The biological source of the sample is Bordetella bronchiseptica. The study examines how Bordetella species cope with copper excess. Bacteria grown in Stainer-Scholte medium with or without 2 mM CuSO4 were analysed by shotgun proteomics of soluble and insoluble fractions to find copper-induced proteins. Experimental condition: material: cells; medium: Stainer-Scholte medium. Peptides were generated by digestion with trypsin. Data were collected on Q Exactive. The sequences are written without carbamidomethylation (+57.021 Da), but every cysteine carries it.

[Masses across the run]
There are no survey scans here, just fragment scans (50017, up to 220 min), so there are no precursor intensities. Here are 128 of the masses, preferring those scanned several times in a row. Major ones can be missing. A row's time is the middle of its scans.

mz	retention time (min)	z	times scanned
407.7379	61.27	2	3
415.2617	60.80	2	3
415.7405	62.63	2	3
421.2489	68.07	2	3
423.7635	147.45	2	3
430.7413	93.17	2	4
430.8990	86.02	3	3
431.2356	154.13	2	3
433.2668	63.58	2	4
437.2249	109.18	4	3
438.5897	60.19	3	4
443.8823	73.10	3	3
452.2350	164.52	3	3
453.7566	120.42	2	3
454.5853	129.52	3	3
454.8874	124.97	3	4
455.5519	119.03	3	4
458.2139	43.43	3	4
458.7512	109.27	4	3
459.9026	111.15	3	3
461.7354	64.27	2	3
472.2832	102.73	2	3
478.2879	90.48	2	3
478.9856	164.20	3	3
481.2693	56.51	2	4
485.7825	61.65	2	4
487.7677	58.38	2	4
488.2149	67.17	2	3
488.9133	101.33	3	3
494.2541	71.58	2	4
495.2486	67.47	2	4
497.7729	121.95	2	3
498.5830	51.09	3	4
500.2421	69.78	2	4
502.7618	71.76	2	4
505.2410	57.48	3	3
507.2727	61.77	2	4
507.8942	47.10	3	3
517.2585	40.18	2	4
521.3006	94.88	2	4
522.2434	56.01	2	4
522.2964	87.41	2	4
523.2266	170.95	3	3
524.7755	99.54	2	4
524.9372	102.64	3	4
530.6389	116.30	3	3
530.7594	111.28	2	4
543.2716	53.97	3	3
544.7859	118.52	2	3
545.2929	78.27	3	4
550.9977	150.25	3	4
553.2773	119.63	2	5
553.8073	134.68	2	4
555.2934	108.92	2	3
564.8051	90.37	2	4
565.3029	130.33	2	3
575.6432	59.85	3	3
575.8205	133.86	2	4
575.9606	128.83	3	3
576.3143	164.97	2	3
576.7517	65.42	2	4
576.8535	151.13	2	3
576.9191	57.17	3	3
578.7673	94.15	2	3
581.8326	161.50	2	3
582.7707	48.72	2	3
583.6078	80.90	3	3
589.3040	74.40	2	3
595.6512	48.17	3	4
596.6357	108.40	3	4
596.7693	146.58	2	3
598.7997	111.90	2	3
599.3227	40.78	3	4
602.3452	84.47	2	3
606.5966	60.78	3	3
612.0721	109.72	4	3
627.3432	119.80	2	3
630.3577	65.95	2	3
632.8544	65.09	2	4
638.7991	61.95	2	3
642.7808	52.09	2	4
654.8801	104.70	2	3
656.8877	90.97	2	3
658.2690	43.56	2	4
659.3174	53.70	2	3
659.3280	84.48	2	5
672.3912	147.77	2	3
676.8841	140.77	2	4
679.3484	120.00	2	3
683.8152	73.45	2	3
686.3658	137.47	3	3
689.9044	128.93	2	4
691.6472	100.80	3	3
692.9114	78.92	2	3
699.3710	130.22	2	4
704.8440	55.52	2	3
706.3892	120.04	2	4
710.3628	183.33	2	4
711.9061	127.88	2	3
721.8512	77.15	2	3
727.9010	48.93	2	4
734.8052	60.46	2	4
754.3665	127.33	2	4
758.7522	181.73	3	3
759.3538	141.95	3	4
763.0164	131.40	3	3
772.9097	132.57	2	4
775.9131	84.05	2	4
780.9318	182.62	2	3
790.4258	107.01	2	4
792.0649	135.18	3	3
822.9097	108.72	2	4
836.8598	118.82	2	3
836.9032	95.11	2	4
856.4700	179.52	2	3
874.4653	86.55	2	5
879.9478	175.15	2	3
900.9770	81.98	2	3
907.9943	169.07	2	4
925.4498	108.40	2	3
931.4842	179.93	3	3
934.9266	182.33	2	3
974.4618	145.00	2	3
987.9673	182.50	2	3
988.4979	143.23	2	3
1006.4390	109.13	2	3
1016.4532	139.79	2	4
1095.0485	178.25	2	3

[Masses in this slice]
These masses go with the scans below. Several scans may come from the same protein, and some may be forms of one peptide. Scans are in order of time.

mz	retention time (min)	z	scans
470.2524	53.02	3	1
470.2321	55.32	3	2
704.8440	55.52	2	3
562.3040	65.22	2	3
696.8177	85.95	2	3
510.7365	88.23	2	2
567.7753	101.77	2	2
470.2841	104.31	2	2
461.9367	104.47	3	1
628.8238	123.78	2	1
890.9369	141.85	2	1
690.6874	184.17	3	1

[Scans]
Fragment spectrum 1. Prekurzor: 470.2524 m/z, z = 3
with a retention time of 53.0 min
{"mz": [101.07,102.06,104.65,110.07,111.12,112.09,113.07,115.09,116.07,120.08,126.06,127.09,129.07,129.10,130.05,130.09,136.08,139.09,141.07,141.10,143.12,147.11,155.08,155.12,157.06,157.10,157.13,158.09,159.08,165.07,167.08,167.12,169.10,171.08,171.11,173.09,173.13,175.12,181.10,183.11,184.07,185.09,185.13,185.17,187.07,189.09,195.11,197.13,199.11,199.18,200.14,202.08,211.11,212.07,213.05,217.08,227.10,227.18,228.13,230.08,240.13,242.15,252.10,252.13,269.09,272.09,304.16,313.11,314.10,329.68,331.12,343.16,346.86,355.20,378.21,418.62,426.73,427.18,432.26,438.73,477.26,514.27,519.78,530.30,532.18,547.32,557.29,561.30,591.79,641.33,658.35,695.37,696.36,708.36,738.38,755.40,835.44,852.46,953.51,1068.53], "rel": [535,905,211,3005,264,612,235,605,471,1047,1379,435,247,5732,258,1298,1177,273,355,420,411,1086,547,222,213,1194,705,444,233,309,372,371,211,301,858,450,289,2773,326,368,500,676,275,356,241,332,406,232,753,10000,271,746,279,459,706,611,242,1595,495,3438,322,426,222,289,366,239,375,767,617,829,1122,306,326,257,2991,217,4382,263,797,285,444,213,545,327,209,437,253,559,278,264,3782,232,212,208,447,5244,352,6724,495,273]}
Top hit: LINDTPPPEKER [99%]
From: Succinate dehydrogenase iron-sulfur subunit (sdhB, A0A0H3LU54)
Identified fragments:
mz,ion
102.06,immonium E
112.09,immonium R-NH3
158.09,y1-NH3
167.12,PP-CO internal
171.11,TP-CO internal
175.12,y1
181.10,TP-H2O internal
189.09,DT-CO internal
195.11,PP internal
199.11,TP internal
199.18,a2
200.14,IN-CO internal
202.08,ND-CO internal
217.08,DT internal
227.10,PE internal
227.18,b2
228.13,IN internal
230.08,ND internal
304.16,y2
313.11,NDT-H2O internal
329.68,y5++
331.12,NDT internal
355.20,PEK internal
378.21,y6++
426.73,y7++
432.26,y3
477.26,y8++
557.29,b5
561.30,y4
591.79,y10++
641.33,y5-NH3
658.35,y5
738.38,y6-NH3
755.40,y6
835.44,y7-NH3
852.46,y7
953.51,y8
1068.53,y9

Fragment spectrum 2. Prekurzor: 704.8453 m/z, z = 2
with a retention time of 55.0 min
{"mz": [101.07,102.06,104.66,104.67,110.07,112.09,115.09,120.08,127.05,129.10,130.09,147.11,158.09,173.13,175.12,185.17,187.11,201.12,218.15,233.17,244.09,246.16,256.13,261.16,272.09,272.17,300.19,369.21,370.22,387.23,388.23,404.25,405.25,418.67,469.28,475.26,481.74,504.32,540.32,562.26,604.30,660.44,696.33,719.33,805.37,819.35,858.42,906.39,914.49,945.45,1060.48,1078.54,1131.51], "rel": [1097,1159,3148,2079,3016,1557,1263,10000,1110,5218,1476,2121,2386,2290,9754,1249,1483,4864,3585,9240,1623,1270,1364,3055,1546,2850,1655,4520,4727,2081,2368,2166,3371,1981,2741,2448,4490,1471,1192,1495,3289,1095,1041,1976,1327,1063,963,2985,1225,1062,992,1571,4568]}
Top hit: FIADSRDEATGAR [99%]
From: Succinate dehydrogenase iron-sulfur subunit (sdhB, A0A0H3LU54)
Identified fragments:
mz,ion
102.06,immonium E
112.09,immonium R-NH3
120.08,immonium F
158.09,y1-NH3
175.12,y1
233.17,a2
246.16,y2
261.16,b2
475.26,y5
481.74,y9++
604.30,y6
696.33,prec-NH3++
719.33,y7
945.45,y9-NH3
1131.51,y11-NH3

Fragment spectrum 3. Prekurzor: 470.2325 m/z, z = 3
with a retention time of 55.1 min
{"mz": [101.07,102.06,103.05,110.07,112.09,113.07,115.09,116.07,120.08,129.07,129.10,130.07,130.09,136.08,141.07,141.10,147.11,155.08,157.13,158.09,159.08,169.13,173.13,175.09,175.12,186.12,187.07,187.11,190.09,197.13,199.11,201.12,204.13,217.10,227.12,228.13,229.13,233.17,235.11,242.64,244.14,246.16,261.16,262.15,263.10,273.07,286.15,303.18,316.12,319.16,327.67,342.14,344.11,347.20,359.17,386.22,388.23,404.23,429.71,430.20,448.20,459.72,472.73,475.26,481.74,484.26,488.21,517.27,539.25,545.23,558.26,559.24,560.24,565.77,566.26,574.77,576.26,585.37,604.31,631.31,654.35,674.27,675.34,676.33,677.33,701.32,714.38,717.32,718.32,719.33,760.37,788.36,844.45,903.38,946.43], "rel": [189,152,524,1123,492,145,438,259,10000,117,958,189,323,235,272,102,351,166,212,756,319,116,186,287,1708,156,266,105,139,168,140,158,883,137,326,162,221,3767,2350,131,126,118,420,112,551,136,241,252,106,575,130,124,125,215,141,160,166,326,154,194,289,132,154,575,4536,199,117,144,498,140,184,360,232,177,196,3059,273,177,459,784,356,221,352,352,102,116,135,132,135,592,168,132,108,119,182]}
Same neutral mass as scan 2, at another charge and at about the same time. Shared peaks include that scan's b2, y1, y2, y5, y6, y7 and y9++.
Top hit: FIADSRDEATGAR [99%]
From: Succinate dehydrogenase iron-sulfur subunit (sdhB, A0A0H3LU54)
Identified fragments:
mz,ion
101.07,GA-CO internal
102.06,immonium E
112.09,immonium R-NH3
120.08,immonium F
129.07,GA internal
141.07,TG-H2O internal
158.09,y1-NH3
159.08,TG internal
175.12,y1
187.07,AD internal
229.13,y2-NH3
233.17,a2
244.14,SR internal
246.16,y2
261.16,b2
286.15,y3-NH3
303.18,y3
316.12,DEA internal
359.17,DSR internal
386.22,y4-H2O
404.23,y4
429.71,y8-NH3++
472.73,y9-H2O++
475.26,y5
481.74,y9++
488.21,SRDE internal
539.25,y10++
565.77,y11-H2O++
566.26,y11-NH3++
574.77,y11++
604.31,y6
631.31,y12++
701.32,y7-H2O
719.33,y7
788.36,b7-NH3

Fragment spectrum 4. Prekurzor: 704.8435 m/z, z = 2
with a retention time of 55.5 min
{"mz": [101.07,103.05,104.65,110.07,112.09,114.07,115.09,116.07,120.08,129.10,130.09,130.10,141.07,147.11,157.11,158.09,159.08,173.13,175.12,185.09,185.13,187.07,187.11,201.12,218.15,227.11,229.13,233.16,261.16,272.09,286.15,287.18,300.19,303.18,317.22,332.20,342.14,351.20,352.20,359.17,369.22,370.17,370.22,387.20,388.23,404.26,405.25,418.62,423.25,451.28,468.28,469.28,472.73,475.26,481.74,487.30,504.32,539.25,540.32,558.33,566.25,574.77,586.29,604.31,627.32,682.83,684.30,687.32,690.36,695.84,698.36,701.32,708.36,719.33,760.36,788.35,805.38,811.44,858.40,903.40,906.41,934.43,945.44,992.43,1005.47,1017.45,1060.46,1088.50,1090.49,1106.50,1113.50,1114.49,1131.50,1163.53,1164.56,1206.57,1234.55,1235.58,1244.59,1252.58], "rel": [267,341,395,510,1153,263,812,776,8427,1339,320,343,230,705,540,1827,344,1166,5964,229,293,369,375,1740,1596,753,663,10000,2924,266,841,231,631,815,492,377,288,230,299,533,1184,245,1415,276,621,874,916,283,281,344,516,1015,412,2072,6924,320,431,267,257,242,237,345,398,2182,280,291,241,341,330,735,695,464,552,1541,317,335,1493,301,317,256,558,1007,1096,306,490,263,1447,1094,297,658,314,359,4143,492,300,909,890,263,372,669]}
Same neutral mass as scan 3, at another charge and at about the same time. Recurring here: that scan's y1, y3, y5, y6, y7, y9++, y10++ and y11++.
Top hit: FIADSRDEATGAR [99%]
From: Succinate dehydrogenase iron-sulfur subunit (sdhB, A0A0H3LU54)
Identified fragments:
mz,ion
112.09,immonium R-NH3
120.08,immonium F
141.07,TG-H2O internal
157.11,y1-H2O
158.09,y1-NH3
159.08,TG internal
175.12,y1
185.13,IA internal
187.07,AD internal
229.13,y2-NH3
233.16,a2
261.16,b2
286.15,y3-NH3
303.18,y3
332.20,b3
359.17,DSR internal
387.20,y4-NH3
472.73,y9-H2O++
475.26,y5
481.74,y9++
539.25,y10++
574.77,y11++
586.29,y6-H2O
604.31,y6
690.36,b6
695.84,prec-H2O++
701.32,y7-H2O
719.33,y7
788.35,b7-NH3
805.38,b7
858.40,y8-NH3
934.43,b8
945.44,y9-NH3
1060.46,y10-NH3
1088.50,b10-H2O
1106.50,b10
1131.50,y11-NH3
1163.53,b11
1244.59,y12-NH3

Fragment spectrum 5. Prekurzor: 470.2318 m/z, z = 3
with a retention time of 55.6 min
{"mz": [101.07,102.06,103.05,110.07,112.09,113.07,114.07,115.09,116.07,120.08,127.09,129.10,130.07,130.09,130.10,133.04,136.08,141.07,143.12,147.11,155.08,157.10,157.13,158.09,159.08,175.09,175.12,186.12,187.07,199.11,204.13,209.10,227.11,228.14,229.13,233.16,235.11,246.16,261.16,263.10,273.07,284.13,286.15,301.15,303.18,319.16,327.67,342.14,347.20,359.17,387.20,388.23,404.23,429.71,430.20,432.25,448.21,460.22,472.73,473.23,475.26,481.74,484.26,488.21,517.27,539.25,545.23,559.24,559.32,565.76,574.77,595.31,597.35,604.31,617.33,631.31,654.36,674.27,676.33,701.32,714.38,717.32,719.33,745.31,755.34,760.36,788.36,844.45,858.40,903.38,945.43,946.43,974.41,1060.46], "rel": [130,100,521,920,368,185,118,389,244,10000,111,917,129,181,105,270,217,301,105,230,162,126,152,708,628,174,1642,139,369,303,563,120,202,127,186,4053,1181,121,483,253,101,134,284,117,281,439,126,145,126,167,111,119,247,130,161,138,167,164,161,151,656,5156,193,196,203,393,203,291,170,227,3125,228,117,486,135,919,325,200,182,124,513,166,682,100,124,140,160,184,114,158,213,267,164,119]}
The same neutral mass as scan 4, at another charge and at about the same time. Shared peaks include scan 4's y1, y3, y5, y6, y7, y9++, y10++ and y11++.
Top hit: FIADSRDEATGAR [99%]
From: Succinate dehydrogenase iron-sulfur subunit (sdhB, A0A0H3LU54)
Identified fragments:
mz,ion
102.06,immonium E
112.09,immonium R-NH3
120.08,immonium F
141.07,TG-H2O internal
158.09,y1-NH3
159.08,TG internal
175.12,y1
229.13,y2-NH3
233.16,a2
246.16,y2
261.16,b2
286.15,y3-NH3
301.15,ATGA internal
303.18,y3
359.17,DSR internal
387.20,y4-NH3
404.23,y4
429.71,y8-NH3++
472.73,y9-H2O++
473.23,y9-NH3++
475.26,y5
481.74,y9++
488.21,SRDE internal
539.25,y10++
565.76,y11-H2O++
574.77,y11++
604.31,y6
631.31,y12++
701.32,y7-H2O
719.33,y7
788.36,b7-NH3
858.40,y8-NH3
1060.46,y10-NH3
Probable co-eluting peptide: DACYIDGK, charge 2, m/z 471.21; its peaks: y1 147.11, b2 187.07, y2 204.13, y3 319.16, y4 432.25, y5 595.31, y6 755.34

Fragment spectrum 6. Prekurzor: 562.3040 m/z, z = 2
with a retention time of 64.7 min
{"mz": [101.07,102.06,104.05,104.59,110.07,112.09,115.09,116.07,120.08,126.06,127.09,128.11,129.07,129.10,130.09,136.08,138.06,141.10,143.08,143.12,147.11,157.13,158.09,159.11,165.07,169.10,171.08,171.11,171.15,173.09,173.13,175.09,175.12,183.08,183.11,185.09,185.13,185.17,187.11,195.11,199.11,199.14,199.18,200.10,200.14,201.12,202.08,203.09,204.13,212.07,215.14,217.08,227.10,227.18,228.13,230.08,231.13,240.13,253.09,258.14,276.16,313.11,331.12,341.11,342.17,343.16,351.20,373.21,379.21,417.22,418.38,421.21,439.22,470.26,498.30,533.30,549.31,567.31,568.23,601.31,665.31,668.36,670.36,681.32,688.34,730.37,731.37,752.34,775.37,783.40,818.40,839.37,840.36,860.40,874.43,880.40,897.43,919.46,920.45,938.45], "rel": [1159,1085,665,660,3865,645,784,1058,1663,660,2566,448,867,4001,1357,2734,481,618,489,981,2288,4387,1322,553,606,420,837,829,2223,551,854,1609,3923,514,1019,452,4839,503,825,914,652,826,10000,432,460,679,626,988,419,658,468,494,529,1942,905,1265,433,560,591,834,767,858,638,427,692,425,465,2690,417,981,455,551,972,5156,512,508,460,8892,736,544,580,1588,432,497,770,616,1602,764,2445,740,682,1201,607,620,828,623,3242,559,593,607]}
Relative to scan 1, the neutral mass is about 285.14 Da lighter. The peaks in common include that scan's b2. Shifted by that mass: scan 1's y3 to 147.11 (y1 here), y5 to 373.21 (y3 here), y6 to 470.26 (y4 here), y7 to 567.31 (y5 here), y8 to 668.36 (y6 here).
Top hit: LINDTPPPEK [99%]
From: Succinate dehydrogenase iron-sulfur subunit (sdhB, A0A0H3LU54)
Identified fragments:
mz,ion
102.06,immonium E
129.10,y1-H2O
130.09,y1-NH3
147.11,y1
199.18,a2
227.18,b2
258.14,y2-H2O
313.11,NDT-H2O internal
331.12,NDT internal
343.16,IND internal
373.21,y3
421.21,PPPE internal
439.22,b4-NH3
470.26,y4
549.31,y5-H2O
567.31,y5
668.36,y6
880.40,y8-NH3
897.43,y8

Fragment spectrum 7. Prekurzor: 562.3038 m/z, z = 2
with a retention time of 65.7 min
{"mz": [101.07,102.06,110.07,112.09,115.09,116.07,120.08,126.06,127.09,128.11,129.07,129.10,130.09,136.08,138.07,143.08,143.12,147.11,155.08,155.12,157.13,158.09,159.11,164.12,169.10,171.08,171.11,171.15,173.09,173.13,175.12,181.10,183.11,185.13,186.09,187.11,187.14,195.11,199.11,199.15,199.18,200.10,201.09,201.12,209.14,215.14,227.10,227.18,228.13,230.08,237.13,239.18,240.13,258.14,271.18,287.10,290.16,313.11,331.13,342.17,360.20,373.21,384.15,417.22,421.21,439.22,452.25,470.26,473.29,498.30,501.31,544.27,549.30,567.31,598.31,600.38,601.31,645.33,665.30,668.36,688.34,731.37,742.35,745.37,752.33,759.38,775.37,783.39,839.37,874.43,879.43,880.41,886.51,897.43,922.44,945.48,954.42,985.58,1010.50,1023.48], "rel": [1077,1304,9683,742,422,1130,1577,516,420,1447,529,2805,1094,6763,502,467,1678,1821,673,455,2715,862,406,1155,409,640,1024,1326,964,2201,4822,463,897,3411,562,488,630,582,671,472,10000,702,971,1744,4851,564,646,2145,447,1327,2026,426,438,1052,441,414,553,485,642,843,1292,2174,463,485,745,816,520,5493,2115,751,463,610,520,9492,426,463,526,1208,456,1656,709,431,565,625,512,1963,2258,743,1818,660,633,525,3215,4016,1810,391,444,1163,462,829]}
The same precursor as scan 6. Recurring here: scan 6's b2, y1, y3, y4, y5, y6 and y8.
Top hit: LINDTPPPEK [99%]
From: Succinate dehydrogenase iron-sulfur subunit (sdhB, A0A0H3LU54)
Identified fragments:
mz,ion
102.06,immonium E
129.10,y1-H2O
130.09,y1-NH3
147.11,y1
199.18,a2
227.18,b2
258.14,y2-H2O
313.11,NDT-H2O internal
331.13,NDT internal
373.21,y3
421.21,PPPE internal
439.22,b4-NH3
452.25,y4-H2O
470.26,y4
549.30,y5-H2O
567.31,y5
668.36,y6
783.39,y7
879.43,y8-H2O
880.41,y8-NH3
897.43,y8

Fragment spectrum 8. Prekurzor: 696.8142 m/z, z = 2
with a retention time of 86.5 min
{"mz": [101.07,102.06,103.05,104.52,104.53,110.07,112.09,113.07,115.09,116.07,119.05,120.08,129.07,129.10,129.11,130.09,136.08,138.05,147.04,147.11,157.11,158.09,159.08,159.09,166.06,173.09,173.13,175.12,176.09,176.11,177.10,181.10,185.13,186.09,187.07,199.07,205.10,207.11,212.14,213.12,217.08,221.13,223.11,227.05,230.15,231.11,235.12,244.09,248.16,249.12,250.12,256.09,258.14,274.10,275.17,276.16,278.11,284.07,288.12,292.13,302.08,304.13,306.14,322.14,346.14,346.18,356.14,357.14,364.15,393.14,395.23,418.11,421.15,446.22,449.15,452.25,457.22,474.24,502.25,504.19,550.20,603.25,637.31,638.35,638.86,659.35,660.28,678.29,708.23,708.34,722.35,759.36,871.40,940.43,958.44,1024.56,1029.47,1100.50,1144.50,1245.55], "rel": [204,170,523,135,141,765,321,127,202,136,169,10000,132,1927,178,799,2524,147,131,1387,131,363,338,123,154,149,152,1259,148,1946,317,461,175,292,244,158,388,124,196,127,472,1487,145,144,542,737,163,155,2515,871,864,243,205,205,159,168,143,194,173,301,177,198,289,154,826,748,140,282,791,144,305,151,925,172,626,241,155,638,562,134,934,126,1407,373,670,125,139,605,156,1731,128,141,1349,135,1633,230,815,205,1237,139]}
Top hit: FTDASYAYQGGGR [99%]
From: Thymidylate kinase (tmk, Q7WJ63)
Identified fragments:
mz,ion
101.07,immonium Q
112.09,immonium R-NH3
120.08,immonium F
129.11,immonium R
136.08,immonium Y
157.11,y1-H2O
158.09,y1-NH3
159.08,AS internal
175.12,y1
187.07,DA internal
199.07,TD-H2O internal
217.08,TD internal
221.13,a2
231.11,b2-H2O
249.12,b2
256.09,DAS-H2O internal
274.10,DAS internal
288.12,TDA internal
292.13,YQ internal
304.13,ASY-H2O internal
322.14,ASY internal
346.14,b3-H2O
346.18,y4
364.15,b3
457.22,y5-NH3
474.24,y5
637.31,y6
708.34,y7
871.40,y8
940.43,y9-H2O
958.44,y9
1029.47,y10
1144.50,y11
1245.55,y12

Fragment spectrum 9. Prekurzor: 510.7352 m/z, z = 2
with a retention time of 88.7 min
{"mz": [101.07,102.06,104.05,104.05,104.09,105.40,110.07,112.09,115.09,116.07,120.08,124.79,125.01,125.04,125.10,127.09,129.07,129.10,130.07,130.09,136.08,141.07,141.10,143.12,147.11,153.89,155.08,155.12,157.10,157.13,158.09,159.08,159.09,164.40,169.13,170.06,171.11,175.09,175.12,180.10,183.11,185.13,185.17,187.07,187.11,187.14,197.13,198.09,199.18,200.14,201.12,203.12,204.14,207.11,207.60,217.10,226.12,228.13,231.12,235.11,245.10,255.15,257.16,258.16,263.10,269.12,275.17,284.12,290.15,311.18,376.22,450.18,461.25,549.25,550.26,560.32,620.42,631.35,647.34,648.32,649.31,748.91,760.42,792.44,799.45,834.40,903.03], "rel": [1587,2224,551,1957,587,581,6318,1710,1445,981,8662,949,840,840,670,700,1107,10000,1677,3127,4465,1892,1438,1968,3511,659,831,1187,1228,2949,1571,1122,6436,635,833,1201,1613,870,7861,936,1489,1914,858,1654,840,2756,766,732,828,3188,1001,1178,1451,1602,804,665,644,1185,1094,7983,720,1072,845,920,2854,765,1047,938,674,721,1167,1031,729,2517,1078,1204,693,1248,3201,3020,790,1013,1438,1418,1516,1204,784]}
Top hit: GEWVVCDR [90%]
From: Thymidylate kinase (tmk, Q7WJ63)
Identified fragments:
mz,ion
102.06,immonium E
112.09,immonium R-NH3
158.09,y1-NH3
159.08,a2
159.09,immonium W
175.12,y1
187.07,b2
290.15,y2
450.18,y3
549.25,y4
648.32,y5
834.40,y6

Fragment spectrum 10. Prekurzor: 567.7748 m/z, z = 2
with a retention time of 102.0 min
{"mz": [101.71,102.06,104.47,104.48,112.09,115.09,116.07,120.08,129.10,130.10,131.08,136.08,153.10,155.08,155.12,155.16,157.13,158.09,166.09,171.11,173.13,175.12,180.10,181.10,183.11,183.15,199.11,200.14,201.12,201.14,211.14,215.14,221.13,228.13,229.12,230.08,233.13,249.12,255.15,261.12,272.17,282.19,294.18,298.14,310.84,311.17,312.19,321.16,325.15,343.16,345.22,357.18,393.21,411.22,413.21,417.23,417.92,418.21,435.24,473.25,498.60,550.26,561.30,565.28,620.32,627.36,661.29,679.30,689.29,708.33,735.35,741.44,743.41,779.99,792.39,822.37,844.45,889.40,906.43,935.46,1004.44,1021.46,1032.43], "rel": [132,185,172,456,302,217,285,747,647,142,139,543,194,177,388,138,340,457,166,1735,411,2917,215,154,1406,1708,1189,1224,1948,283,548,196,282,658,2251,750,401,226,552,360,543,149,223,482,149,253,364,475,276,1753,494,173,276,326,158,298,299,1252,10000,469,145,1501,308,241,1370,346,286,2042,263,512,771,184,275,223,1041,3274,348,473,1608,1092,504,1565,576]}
Top hit: LDNLEDPYR [99%]
From: Succinate dehydrogenase iron-sulfur subunit (sdhB, A0A0H3LU54)
Identified fragments:
mz,ion
102.06,immonium E
112.09,immonium R-NH3
136.08,immonium Y
158.09,y1-NH3
175.12,y1
200.14,NL-CO internal
201.12,a2
228.13,NL internal
229.12,b2
230.08,DN internal
233.13,PY-CO internal
261.12,PY internal
321.16,y2-NH3
325.15,b3-H2O
343.16,b3
357.18,NLE internal
417.23,y3-H2O
418.21,y3-NH3
435.24,y3
550.26,y4
661.29,y5-H2O
679.30,y5
792.39,y6
889.40,y7-NH3
906.43,y7
1004.44,y8-NH3
1021.46,y8
Probable co-eluting peptide: TPLSDFSNPR, charge 2, m/z 567.28; its peaks: b2 199.11, y2 272.17, b3 312.19, y4 473.25, y5 620.32, y6 735.35, y7 822.37, y8 935.46

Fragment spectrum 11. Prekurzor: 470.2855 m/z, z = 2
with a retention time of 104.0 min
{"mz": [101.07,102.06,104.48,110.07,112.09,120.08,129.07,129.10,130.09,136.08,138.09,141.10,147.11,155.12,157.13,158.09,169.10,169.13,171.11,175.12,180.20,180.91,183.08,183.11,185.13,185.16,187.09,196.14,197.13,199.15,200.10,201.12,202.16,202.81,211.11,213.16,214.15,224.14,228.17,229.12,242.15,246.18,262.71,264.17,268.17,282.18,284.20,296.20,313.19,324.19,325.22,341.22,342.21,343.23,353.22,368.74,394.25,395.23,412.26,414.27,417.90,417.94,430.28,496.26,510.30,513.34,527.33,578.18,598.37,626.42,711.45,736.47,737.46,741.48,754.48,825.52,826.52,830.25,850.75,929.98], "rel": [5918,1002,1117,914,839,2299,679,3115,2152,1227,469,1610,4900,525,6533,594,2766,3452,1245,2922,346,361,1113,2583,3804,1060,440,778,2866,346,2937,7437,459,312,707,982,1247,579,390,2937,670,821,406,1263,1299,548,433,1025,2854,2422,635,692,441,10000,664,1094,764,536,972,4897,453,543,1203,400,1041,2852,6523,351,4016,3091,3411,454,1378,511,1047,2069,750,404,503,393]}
Top hit: EVIAPALAR [99%]
From: Thymidylate kinase (tmk, Q7WJ63)
Identified fragments:
mz,ion
102.06,a1
112.09,immonium R-NH3
158.09,y1-NH3
175.12,y1
201.12,a2
211.11,b2-H2O
229.12,b2
264.17,y5++
282.18,IAP internal
284.20,VIA internal
324.19,b3-H2O
353.22,IAPA internal
395.23,b4-H2O
430.28,y4
510.30,y5-NH3
527.33,y5
598.37,y6
711.45,y7
Probable co-eluting peptide: IAQLVAPVK, charge 2, m/z 469.81; its peaks: y1 147.11, b2 185.13, y2 246.18, b3 313.19, y3 343.23, y4 414.27, y5 513.34, y6 626.42, y7 754.48, y8 825.52

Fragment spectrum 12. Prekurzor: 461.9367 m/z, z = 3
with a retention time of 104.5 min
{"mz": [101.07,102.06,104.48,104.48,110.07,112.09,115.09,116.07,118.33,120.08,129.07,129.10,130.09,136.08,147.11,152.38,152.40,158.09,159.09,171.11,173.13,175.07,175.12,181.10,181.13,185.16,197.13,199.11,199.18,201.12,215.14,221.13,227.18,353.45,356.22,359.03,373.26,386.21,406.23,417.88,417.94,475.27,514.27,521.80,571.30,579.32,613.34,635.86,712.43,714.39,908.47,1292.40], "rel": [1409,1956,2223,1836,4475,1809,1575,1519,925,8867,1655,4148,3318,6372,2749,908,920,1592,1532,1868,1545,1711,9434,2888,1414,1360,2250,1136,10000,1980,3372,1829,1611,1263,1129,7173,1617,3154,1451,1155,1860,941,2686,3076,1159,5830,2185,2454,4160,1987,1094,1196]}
Top hit: IIDSSRPLEVVR [99%]
From: Thymidylate kinase (tmk, Q7WJ63)
Identified fragments:
mz,ion
102.06,immonium E
112.09,immonium R-NH3
158.09,y1-NH3
175.12,y1
199.18,a2
227.18,b2
373.26,y3
521.80,y9++
579.32,y10++
635.86,y11++
712.43,y6

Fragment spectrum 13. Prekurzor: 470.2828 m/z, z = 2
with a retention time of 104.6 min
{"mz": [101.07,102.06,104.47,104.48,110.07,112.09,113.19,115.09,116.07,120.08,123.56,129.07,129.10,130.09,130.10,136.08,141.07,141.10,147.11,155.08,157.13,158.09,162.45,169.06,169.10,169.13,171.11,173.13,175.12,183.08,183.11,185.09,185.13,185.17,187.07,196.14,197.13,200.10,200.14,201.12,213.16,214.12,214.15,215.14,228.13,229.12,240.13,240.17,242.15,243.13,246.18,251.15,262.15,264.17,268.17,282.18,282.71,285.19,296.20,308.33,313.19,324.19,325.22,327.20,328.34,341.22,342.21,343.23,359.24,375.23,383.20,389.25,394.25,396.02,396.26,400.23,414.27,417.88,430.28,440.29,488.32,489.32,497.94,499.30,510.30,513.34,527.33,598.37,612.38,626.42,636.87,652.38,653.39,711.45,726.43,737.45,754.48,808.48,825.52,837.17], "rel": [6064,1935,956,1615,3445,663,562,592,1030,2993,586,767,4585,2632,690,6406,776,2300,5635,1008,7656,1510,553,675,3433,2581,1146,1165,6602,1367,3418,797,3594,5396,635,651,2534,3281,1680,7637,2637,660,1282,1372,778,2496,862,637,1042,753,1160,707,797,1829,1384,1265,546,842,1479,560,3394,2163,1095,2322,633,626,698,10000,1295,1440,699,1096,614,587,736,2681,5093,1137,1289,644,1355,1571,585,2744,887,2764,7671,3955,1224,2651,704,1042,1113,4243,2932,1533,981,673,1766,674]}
Same precursor as scan 11. Shared peaks include that scan's b2, y1, y4, y5, y5++, y6 and y7.
Top hit: EVIAPALAR [99%]
From: Thymidylate kinase (tmk, Q7WJ63)
Identified fragments:
mz,ion
102.06,a1
112.09,immonium R-NH3
158.09,y1-NH3
175.12,y1
201.12,a2
229.12,b2
240.13,APA internal
264.17,y5++
282.18,IAP internal
324.19,b3-H2O
342.21,y3-NH3
359.24,y3
430.28,y4
510.30,y5-NH3
527.33,y5
598.37,y6
711.45,y7
Probable co-eluting peptide: IAQLVAPVK, charge 2, m/z 469.81; its peaks: y1 147.11, b2 185.13, y2 246.18, b3 313.19, y3 343.23, y4 414.27, y5 513.34, y6 626.42, y7 754.48, y8 825.52

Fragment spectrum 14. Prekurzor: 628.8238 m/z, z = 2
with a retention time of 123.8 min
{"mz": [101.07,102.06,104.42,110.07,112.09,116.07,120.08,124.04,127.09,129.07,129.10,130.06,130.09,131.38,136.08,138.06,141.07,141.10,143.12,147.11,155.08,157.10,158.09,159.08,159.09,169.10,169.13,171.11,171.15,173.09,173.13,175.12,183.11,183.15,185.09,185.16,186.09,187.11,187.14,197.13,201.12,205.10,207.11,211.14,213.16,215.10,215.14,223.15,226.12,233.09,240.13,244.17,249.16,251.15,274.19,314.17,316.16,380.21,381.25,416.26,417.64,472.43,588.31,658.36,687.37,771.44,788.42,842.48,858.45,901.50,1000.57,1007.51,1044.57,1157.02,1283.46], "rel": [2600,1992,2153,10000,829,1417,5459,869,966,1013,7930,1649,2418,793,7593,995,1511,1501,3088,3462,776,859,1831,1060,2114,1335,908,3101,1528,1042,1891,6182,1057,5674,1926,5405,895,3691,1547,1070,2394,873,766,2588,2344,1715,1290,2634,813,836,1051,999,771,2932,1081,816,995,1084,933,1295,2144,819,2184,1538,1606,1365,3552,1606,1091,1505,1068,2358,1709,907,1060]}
Top hit: EEPLTVGDLQR [85%]
From: N-acetyltransferase YedL (L490_4753, A0ABR4RFN9)
Identified fragments:
mz,ion
101.07,immonium Q
102.06,a1
112.09,immonium R-NH3
158.09,y1-NH3
175.12,y1
416.26,y3
588.31,y5
687.37,y6
788.42,y7
901.50,y8

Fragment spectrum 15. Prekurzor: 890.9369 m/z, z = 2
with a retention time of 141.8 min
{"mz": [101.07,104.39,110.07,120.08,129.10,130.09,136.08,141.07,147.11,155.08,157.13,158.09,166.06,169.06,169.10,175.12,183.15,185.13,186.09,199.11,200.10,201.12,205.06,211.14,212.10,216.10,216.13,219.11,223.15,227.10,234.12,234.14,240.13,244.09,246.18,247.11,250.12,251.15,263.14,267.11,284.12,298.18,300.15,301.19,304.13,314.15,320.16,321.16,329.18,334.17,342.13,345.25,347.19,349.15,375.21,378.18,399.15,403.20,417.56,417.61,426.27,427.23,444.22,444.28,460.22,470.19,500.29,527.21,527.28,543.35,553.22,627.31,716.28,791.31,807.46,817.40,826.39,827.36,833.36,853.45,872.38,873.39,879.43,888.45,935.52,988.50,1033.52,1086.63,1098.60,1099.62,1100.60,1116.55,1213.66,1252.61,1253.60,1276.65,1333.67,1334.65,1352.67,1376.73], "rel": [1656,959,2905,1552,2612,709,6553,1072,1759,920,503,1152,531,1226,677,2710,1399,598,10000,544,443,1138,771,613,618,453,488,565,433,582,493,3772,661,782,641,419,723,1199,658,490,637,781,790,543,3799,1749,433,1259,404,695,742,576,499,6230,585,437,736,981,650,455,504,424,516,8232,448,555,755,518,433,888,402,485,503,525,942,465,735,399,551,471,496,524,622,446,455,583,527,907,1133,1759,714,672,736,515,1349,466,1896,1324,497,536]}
Top hit: no reliable match

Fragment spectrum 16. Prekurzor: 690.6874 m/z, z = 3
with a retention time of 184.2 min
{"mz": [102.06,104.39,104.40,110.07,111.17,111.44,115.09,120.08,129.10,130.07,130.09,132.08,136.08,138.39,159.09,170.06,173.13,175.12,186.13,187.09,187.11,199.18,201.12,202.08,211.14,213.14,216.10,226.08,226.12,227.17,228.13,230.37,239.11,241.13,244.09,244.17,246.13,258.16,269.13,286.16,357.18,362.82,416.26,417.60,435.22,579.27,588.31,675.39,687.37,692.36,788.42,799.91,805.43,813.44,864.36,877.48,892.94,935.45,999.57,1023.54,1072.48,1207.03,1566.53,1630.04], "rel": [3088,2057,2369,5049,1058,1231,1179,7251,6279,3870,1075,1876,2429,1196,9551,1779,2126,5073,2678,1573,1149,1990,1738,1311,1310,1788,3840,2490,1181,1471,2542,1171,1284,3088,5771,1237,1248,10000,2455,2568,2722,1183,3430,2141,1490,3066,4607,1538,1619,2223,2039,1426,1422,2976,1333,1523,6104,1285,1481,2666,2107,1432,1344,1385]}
Against scan 14, the neutral mass is about 813.41 Da heavier. Recurring here: that scan's y1, y3, y5, y6 and y7.
Top hit: WVWGEREEPLTVGDLQR [99%]
From: N-acetyltransferase YedL (L490_4753, A0ABR4RFN9)
Identified fragments:
mz,ion
102.06,immonium E
159.09,immonium W
175.12,y1
258.16,a2
286.16,b2
357.18,DLQ internal
416.26,y3
588.31,y5
687.37,y6
788.42,y7
799.91,y14++
892.94,y15++
1072.48,b8

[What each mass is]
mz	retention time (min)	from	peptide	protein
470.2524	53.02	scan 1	LINDTPPPEKER	sdhB
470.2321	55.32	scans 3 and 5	FIADSRDEATGAR	sdhB
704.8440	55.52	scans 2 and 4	FIADSRDEATGAR	sdhB
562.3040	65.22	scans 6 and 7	LINDTPPPEK	sdhB
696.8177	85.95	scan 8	FTDASYAYQGGGR	tmk
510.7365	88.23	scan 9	GEWVVCDR	tmk
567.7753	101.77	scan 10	LDNLEDPYR	sdhB
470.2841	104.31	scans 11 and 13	EVIAPALAR	tmk
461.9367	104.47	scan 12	IIDSSRPLEVVR	tmk
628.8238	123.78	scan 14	EEPLTVGDLQR	N-acetyltransferase YedL (A0ABR4RFN9)
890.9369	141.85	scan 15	no label	-
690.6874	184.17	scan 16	WVWGEREEPLTVGDLQR	N-acetyltransferase YedL (A0ABR4RFN9)

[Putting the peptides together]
- Scans 1, 2, 3, 4, 5, 6, 7 and 10: 4 peptides of Succinate dehydrogenase iron-sulfur subunit (sdhB, A0A0H3LU54). These scans cover residues 122-133 and 181-202 of its 238 residues.
- Scans 8, 9, 11, 12 and 13: 4 peptides of Thymidylate kinase (tmk, Q7WJ63). These scans cover residues 79-108 and 182-193 of its 208 residues.
- Scans 14 and 16: 2 peptides of N-acetyltransferase YedL (L490_4753, A0ABR4RFN9). These scans cover residues 134-150 of its 215 residues.